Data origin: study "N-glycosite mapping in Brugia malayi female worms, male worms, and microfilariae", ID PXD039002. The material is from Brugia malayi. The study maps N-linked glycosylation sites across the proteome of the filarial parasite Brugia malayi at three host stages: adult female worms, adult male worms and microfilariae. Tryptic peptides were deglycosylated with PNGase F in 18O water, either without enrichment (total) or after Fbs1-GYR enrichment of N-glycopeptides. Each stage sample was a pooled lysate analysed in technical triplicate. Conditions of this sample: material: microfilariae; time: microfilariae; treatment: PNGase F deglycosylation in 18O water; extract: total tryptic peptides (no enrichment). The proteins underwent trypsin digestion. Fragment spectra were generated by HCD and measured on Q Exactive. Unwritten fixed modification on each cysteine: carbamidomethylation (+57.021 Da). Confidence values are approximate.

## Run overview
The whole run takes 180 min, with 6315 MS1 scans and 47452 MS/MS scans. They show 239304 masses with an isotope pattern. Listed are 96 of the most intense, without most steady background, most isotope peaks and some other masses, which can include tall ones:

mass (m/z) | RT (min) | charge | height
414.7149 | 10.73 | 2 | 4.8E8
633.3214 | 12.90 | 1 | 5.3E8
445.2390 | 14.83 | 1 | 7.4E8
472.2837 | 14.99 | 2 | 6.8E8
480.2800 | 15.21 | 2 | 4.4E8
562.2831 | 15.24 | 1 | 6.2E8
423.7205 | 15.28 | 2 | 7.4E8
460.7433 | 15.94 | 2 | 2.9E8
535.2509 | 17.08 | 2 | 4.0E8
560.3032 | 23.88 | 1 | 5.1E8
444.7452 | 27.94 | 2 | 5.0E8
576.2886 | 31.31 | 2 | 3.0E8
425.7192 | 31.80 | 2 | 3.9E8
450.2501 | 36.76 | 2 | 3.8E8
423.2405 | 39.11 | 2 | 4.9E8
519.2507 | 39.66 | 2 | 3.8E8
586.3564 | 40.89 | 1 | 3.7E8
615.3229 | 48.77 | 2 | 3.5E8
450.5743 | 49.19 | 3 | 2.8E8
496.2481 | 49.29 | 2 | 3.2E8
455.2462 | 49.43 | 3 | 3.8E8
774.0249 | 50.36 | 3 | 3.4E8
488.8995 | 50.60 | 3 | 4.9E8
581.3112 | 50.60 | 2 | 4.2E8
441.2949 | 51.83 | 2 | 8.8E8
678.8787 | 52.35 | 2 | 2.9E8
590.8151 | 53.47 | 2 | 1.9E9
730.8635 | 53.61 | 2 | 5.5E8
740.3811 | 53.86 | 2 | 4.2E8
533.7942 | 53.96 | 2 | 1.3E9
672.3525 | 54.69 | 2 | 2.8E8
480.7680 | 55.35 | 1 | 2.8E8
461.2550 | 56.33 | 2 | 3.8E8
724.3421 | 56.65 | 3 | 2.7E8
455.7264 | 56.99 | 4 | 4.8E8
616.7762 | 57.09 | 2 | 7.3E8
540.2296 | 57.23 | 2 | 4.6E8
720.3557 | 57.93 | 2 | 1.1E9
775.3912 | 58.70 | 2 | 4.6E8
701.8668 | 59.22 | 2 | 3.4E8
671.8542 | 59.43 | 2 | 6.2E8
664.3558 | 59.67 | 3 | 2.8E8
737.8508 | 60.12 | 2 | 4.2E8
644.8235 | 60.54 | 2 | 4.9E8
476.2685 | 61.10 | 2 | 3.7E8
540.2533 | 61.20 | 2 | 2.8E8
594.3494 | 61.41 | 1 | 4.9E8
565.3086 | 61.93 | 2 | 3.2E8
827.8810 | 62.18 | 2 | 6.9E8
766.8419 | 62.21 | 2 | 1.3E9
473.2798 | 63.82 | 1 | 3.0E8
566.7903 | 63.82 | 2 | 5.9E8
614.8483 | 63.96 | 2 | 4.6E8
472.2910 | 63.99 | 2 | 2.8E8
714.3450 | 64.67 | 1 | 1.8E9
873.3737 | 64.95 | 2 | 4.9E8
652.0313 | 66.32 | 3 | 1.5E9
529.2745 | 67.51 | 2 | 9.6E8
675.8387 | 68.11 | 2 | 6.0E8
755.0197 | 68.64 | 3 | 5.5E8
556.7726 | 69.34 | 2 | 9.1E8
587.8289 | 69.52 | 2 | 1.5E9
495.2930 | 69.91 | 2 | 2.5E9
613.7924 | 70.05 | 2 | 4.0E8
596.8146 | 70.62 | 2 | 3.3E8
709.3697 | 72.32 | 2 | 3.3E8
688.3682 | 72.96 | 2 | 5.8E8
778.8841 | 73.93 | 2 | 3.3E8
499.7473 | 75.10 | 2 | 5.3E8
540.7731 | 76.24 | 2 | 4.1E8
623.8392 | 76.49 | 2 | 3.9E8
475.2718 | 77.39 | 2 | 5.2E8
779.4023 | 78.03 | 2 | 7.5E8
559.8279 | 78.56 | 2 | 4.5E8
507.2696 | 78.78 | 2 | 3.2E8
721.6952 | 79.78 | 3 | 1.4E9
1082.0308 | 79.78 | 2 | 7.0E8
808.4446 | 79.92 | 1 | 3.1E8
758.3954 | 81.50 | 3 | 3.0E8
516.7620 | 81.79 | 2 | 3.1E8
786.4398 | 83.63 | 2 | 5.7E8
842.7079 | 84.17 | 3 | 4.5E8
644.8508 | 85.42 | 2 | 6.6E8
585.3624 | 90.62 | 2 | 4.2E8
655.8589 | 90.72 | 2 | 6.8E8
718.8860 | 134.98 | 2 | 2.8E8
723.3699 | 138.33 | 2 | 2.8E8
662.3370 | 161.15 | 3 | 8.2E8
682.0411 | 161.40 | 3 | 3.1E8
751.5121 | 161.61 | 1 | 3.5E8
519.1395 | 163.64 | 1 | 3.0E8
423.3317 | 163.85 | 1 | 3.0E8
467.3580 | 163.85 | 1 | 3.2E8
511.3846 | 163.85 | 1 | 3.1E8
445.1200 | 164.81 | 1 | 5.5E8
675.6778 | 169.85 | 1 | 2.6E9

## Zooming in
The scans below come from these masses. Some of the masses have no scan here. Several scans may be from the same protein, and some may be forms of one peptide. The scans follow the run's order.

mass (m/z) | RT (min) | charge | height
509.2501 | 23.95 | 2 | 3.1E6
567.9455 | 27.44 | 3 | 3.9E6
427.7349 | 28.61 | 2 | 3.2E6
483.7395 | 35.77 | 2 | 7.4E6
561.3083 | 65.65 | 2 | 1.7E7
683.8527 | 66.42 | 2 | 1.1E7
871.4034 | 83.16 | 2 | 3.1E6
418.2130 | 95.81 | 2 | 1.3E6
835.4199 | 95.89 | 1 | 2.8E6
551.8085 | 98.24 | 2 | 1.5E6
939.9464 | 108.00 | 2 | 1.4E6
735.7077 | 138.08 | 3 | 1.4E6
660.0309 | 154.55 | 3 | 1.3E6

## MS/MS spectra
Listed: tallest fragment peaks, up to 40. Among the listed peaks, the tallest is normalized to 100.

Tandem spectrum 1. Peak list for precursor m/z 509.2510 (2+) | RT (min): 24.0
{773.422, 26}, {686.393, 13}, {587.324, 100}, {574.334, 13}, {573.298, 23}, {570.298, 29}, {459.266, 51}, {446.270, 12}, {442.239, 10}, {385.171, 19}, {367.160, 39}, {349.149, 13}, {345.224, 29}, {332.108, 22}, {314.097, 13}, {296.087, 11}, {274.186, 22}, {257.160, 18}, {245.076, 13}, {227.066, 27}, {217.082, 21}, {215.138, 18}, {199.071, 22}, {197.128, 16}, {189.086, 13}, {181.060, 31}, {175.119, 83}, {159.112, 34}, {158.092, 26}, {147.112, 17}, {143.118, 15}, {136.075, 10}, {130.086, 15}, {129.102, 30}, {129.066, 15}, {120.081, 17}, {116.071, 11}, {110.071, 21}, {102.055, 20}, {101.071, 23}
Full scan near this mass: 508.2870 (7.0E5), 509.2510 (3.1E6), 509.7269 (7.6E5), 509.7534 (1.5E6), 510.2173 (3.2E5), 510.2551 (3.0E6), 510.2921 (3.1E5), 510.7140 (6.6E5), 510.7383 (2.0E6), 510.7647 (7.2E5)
Fragment matches: 175.119 -> y1; 274.186 -> y2; 345.224 -> y3; 459.266 -> y4; 587.324 -> y5; 686.393 -> y6; 773.422 -> y7; 245.076 -> b2; 332.108 -> b3; 158.092 -> y1-NH3; 257.160 -> y2-NH3; 442.239 -> y4-NH3; 570.298 -> y5-NH3; 227.066 -> b2-H2O; 314.097 -> b3-H2O; 102.055 -> a1; 217.082 -> a2; 101.071 -> imm. Q
Candidate sequences:
1. EDSVQNAVR (prob. 99%)

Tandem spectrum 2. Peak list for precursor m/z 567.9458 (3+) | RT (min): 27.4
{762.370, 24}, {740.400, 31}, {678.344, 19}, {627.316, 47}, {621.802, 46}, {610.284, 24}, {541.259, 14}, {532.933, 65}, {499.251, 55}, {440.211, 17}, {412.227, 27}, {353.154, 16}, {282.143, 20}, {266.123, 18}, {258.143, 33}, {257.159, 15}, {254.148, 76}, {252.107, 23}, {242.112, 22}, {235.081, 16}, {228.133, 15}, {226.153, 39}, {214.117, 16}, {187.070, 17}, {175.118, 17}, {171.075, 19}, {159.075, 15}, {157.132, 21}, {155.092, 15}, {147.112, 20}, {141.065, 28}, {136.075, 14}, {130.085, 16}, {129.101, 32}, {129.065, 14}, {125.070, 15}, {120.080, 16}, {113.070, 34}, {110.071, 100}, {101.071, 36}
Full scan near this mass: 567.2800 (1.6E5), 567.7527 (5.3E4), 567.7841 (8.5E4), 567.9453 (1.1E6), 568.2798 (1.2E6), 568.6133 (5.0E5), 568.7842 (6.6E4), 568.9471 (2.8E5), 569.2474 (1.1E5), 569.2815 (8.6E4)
Fragment matches: none
Candidate sequences: no confident match

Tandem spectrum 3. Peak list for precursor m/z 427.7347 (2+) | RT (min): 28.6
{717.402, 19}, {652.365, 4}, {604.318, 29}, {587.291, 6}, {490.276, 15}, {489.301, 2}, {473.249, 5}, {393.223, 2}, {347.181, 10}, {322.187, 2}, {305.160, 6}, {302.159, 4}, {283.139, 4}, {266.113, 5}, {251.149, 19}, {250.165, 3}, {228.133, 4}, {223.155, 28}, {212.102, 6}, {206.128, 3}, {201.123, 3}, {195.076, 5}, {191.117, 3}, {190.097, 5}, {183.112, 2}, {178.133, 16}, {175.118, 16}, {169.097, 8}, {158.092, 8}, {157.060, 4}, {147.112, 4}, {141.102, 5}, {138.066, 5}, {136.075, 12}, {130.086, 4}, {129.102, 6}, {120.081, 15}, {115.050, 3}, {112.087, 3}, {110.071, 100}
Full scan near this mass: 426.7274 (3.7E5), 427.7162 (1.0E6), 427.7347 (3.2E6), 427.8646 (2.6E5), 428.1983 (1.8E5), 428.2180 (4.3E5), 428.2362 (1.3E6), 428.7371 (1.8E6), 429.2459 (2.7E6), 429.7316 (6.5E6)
Fragment matches: 175.118 -> y1; 322.187 -> y2; 393.223 -> y3; 490.276 -> y4; 604.318 -> y5; 717.402 -> y6; 251.149 -> b2; 158.092 -> y1-NH3; 305.160 -> y2-NH3; 473.249 -> y4-NH3; 587.291 -> y5-NH3; 347.181 -> b3-H2O; 223.155 -> a2; 141.102 -> internal PA-CO; 169.097 -> internal PA; 212.102 -> internal NP; 228.133 -> internal LN; 283.139 -> internal NPA; 110.071 -> imm. H; 112.087 -> imm. R-NH3; 120.081 -> imm. F
Candidate sequences:
1. HLNPAFR (prob. 99%)

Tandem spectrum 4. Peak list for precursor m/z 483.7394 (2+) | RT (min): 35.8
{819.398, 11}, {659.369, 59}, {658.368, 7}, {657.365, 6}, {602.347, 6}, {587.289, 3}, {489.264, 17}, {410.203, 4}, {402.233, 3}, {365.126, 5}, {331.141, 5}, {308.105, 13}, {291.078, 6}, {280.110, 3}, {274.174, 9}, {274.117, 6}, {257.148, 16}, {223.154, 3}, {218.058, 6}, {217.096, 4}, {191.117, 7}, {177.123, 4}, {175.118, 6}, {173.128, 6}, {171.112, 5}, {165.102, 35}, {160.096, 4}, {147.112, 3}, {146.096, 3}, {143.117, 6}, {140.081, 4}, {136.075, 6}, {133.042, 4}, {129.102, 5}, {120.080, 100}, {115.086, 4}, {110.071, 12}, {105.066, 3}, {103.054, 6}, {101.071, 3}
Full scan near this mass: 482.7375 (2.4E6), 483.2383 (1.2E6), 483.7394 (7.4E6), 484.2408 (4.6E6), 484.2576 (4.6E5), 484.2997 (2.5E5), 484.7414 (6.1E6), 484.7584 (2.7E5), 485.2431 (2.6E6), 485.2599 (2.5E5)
Fragment matches: none
Candidate sequences: unknown

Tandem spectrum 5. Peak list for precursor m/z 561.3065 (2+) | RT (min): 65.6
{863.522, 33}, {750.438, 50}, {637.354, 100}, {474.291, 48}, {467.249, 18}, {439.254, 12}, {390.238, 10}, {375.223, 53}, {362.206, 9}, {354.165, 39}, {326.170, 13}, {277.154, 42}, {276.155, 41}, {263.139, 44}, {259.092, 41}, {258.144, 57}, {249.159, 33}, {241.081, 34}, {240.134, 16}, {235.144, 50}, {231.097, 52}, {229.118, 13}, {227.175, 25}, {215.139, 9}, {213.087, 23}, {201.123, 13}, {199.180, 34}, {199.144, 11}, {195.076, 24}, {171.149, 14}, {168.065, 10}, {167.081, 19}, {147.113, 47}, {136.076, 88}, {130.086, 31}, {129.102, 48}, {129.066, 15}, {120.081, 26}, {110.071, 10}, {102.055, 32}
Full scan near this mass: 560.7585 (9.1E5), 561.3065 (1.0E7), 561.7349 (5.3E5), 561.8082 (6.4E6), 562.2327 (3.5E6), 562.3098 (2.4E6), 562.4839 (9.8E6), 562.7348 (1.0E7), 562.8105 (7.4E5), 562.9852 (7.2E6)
Fragment matches: 147.113 -> y1; 276.155 -> y2; 375.223 -> y3; 474.291 -> y4; 637.354 -> y5; 750.438 -> y6; 863.522 -> y7; 259.092 -> b2; 129.102 -> y1-H2O; 130.086 -> y1-NH3; 258.144 -> y2-H2O; 241.081 -> b2-H2O; 354.165 -> b3-H2O; 467.249 -> b4-H2O; 102.055 -> a1; 231.097 -> a2; 171.149 -> internal VV-CO; 199.144 -> internal VV; 199.180 -> internal LL-CO; 201.123 -> internal VE-CO; 227.175 -> internal LL; 229.118 -> internal VE; 235.144 -> internal YV-CO; 249.159 -> internal LY-CO; 263.139 -> internal YV; 277.154 -> internal LY; 362.206 -> internal YVV; 390.238 -> internal LLY; 136.076 -> imm. Y
Candidate sequences:
1. EELLYVVEK (prob. 99%)

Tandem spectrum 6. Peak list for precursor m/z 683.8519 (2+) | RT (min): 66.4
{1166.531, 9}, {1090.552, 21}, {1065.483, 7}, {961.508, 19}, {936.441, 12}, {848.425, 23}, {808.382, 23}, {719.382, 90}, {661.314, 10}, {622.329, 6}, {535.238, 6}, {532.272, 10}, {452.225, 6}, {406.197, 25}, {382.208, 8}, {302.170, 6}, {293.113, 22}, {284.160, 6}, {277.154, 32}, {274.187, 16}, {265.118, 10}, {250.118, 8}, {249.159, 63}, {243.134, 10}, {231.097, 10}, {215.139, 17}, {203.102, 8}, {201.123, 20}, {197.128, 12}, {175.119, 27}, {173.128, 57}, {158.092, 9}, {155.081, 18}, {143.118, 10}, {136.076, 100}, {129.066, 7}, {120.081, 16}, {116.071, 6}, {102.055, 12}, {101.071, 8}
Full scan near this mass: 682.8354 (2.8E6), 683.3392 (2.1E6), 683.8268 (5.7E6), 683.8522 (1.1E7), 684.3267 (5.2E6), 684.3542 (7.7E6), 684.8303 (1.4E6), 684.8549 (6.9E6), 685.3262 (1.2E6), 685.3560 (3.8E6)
Fragment matches: 175.119 -> y1; 452.225 -> y3; 622.329 -> y5; 719.382 -> y6; 848.425 -> y7; 961.508 -> y8; 1090.552 -> y9; 277.154 -> b2; 406.197 -> b3; 158.092 -> y1-NH3; 249.159 -> a2; 155.081 -> internal PG; 215.139 -> internal EI-CO; 243.134 -> internal EI; 265.118 -> internal YE-CO; 293.113 -> internal YE; 382.208 -> internal PGIN; 535.238 -> internal YEIE; 102.055 -> imm. E; 136.076 -> imm. Y
Candidate sequences:
1. IYEIEPGINYR (prob. 99%)
Probably mixed in: SLTEQFEEEVR/2 at m/z 683.83, with 201.123 -> b2; 274.187 -> y2; 302.170 -> b3; 532.272 -> y4; 661.314 -> y5; 808.382 -> y6; 936.441 -> y7; 1065.483 -> y8; 1166.531 -> y9

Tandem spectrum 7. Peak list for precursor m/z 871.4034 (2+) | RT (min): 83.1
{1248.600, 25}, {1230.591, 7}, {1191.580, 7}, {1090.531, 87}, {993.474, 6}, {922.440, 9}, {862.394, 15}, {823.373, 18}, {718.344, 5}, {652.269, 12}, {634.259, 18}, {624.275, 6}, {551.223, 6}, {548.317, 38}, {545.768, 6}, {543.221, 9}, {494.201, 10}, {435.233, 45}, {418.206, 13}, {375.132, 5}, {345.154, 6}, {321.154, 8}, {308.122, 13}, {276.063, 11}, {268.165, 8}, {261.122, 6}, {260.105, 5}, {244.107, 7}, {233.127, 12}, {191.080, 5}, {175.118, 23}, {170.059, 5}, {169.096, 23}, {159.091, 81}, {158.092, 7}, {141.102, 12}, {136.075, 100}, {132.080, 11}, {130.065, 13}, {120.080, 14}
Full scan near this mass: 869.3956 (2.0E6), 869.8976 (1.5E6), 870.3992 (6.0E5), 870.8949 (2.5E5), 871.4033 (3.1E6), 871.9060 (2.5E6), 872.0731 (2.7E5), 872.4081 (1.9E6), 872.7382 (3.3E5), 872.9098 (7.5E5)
Fragment matches: 175.118 -> y1; 435.233 -> y3; 548.317 -> y4; 823.373 -> y6; 922.440 -> y7; 993.474 -> y8; 1090.531 -> y9; 545.768 -> y9 2+; 1191.580 -> y10; 1248.600 -> y11; 308.122 -> b3; 494.201 -> b4; 551.223 -> b5; 652.269 -> b6; 158.092 -> y1-NH3; 321.154 -> y2-NH3; 418.206 -> y3-NH3; 1230.591 -> y11-H2O; 634.259 -> b6-H2O; 624.275 -> a6; 862.394 -> precursor-H2O 2+; 141.102 -> internal PA-CO; 169.096 -> internal PA; 233.127 -> internal PY-CO; 244.107 -> internal WG; 260.105 -> internal VC; 261.122 -> internal PY; 268.165 -> internal PAV; 276.063 -> internal CD; 345.154 -> internal WGT; 375.132 -> internal VCD; 543.221 -> internal PAVCD; 136.075 -> imm. Y; 159.091 -> imm. W
Candidate sequences:
1. SGYWGTPAVCDIPYR (prob. 99%)

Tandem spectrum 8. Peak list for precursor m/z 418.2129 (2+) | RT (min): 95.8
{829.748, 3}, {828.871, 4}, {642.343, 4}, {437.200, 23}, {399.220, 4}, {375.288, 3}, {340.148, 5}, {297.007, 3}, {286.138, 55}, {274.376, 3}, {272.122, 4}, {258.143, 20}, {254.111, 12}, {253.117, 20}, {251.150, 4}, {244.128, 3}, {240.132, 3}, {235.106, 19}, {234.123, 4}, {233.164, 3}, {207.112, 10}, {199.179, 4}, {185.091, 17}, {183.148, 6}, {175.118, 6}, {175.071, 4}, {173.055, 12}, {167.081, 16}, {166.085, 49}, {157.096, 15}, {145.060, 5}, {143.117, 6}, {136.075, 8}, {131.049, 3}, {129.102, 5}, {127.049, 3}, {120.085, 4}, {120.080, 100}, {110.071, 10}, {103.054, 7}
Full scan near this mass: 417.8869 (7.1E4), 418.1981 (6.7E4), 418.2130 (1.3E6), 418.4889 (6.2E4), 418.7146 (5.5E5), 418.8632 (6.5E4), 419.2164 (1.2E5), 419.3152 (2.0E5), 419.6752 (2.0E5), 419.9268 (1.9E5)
Fragment matches: 166.085 -> y1; 253.117 -> y2; 340.148 -> y3; 437.200 -> y4; 173.055 -> b2; 286.138 -> b3; 399.220 -> b4; 235.106 -> y2-H2O; 145.060 -> a2; 258.143 -> a3; 157.096 -> internal PS-CO; 167.081 -> internal PS-H2O; 175.071 -> internal SS; 185.091 -> internal PS; 254.111 -> internal PSS-H2O; 272.122 -> internal PSS; 120.080 -> imm. F
Candidate sequences:
1. DGLIPSSF (prob. 99%)

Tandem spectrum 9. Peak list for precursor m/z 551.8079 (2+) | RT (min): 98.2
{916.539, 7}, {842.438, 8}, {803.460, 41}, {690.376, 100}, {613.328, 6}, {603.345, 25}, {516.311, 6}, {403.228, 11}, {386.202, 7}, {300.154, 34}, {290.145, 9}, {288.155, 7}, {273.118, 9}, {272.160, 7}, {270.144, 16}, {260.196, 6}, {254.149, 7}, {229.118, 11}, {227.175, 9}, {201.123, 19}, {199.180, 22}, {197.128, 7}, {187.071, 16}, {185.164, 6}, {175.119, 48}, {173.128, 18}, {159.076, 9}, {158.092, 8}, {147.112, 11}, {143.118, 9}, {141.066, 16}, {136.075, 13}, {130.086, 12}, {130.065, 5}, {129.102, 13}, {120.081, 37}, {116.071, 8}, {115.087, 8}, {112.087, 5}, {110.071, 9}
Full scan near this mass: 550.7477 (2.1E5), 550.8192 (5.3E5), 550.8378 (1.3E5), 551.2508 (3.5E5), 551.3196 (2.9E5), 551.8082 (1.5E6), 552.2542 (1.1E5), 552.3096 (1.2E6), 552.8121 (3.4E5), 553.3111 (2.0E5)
Fragment matches: 175.119 -> y1; 290.145 -> y2; 403.228 -> y3; 516.311 -> y4; 603.345 -> y5; 690.376 -> y6; 803.460 -> y7; 916.539 -> y8; 187.071 -> b2; 300.154 -> b3; 158.092 -> y1-NH3; 273.118 -> y2-NH3; 386.202 -> y3-NH3; 159.076 -> a2; 272.160 -> a3; 173.128 -> internal LS-CO; 199.180 -> internal LL-CO; 201.123 -> internal LS; 227.175 -> internal LL; 229.118 -> internal DL; 270.144 -> internal LSS-H2O; 288.155 -> internal LSS; 112.087 -> imm. R-NH3
Candidate sequences:
1. ADLLSSILDR (prob. 99%)

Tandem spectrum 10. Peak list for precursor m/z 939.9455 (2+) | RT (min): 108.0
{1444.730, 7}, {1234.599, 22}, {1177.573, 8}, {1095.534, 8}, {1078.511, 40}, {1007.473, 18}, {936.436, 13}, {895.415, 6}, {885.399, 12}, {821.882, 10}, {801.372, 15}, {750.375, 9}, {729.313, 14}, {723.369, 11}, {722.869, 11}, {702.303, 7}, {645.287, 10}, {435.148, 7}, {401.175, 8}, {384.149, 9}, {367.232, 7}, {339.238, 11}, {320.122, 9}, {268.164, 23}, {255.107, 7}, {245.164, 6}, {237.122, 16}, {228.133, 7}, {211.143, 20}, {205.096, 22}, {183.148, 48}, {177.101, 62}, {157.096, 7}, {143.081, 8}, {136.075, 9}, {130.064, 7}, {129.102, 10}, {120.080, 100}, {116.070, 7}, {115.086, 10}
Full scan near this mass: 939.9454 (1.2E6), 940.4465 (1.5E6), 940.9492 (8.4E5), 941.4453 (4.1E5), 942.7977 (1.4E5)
Fragment matches: 237.122 -> y2; 750.375 -> y6; 936.436 -> y8; 1007.473 -> y9; 1078.511 -> y10; 1177.573 -> y11; 1234.599 -> y12; 1444.730 -> y14; 722.869 -> y14 2+; 205.096 -> b2; 320.122 -> b3; 435.148 -> b4; 645.287 -> b6; 702.303 -> b7; 801.372 -> b8; 821.882 -> b16 2+; 895.415 -> b17 2+; 177.101 -> a2; 115.086 -> internal AA-CO; 129.102 -> internal GV-CO; 143.081 -> internal AA; 157.096 -> internal GV; 183.148 -> internal PL-CO; 211.143 -> internal PL; 228.133 -> internal GVA; 268.164 -> internal PLG; 367.232 -> internal PLGV; 401.175 -> internal DRE; 120.080 -> imm. F; 723.369 -> y14 2+ iso1
Candidate sequences:
1. GFDDPLGVAAADREDIFA (prob. 99%)

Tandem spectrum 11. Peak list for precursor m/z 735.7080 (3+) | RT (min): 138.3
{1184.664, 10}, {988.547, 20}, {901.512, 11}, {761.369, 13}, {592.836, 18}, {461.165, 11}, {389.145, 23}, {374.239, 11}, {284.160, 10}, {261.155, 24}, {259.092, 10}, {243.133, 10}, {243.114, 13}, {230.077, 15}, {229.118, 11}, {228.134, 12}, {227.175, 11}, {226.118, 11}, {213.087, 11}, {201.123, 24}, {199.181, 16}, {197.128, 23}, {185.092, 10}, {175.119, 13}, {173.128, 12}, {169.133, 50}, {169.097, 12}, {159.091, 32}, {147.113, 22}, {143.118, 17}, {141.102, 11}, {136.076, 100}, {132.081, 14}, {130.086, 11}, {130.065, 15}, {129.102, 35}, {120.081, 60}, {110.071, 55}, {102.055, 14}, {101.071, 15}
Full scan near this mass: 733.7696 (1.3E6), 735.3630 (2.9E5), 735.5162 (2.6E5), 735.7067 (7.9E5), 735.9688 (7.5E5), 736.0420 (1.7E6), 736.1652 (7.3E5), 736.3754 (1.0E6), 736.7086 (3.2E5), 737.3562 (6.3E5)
Fragment matches: 147.113 -> y1; 261.155 -> y2; 374.239 -> y3; 901.512 -> y7; 988.547 -> y8; 1184.664 -> y10; 592.836 -> y10 2+; 259.092 -> b2; 129.102 -> y1-H2O; 130.086 -> y1-NH3; 461.165 -> b4-H2O; 102.055 -> a1; 284.160 -> internal SPV; 389.145 -> internal SWD; 136.076 -> imm. Y; 159.091 -> imm. W
Candidate sequences:
1. EEYGLNDLSPVSWDLLINK (prob. 90%)

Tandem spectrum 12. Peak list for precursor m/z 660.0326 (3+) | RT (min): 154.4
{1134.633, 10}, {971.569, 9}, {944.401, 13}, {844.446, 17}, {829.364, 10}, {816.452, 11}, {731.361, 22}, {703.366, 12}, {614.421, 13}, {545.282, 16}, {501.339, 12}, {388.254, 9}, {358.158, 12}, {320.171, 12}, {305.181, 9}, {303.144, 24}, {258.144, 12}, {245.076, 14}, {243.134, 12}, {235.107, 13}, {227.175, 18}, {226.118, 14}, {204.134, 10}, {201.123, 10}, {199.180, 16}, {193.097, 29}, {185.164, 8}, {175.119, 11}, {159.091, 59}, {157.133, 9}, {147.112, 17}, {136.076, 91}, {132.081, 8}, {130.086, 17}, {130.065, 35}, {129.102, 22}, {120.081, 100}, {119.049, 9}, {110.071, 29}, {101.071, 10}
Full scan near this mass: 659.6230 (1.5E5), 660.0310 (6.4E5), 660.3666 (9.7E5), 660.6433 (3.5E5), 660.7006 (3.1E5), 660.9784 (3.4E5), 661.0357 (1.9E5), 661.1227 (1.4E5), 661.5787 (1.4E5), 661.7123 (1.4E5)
Fragment matches: 147.112 -> y1; 388.254 -> y3; 501.339 -> y4; 614.421 -> y5; 971.569 -> y8; 1134.633 -> y9; 320.171 -> b2; 545.282 -> b4; 731.361 -> b5; 844.446 -> b6; 129.102 -> y1-H2O; 130.086 -> y1-NH3; 258.144 -> y2-NH3; 303.144 -> b2-NH3; 703.366 -> a5; 816.452 -> a6; 199.180 -> internal LL-CO; 226.118 -> internal PQ; 227.175 -> internal LL; 243.134 -> internal EL; 245.076 -> internal DE; 358.158 -> internal DEL; 101.071 -> imm. Q; 136.076 -> imm. Y; 159.091 -> imm. W
Candidate sequences:
1. YRPQWLYDELLLLQK (prob. 99%)

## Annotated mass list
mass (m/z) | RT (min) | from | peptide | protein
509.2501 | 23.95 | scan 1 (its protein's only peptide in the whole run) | EDSVQNAVR | Bma-dhs-20 (rests on one peptide)
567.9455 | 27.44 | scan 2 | unknown | -
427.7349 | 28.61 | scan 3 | HLNPAFR | Bma-asm-1
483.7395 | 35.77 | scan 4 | unknown | -
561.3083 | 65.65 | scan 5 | EELLYVVEK | Bma-asm-1
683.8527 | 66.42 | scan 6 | IYEIEPGINYR | Bma-asm-1
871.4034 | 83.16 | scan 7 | SGYWGTPAVCDIPYR | Bma-asm-1
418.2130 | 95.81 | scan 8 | DGLIPSSF | Bma-rps-21
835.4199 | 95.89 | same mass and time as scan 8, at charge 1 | DGLIPSSF | Bma-rps-21
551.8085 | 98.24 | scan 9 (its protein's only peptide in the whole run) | ADLLSSILDR | bma-miga-1 (rests on one peptide)
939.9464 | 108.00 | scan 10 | GFDDPLGVAAADREDIFA | Pre-mRNA splicing factor PRP8, putative (A0A5S6PAX0)
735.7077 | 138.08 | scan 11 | EEYGLNDLSPVSWDLLINK | Bma-asm-1
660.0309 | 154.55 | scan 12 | YRPQWLYDELLLLQK | Bma-asm-1

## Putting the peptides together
- Scans 3, 5, 6, 7, 11 and 12: 6 peptides of Sphingomyelin phosphodiesterase (Bma-asm-1, A0A0K0J2S9). These scans cover residues 98-106, 199-213, 294-308, 453-470 and 502-520 of its 636 residues.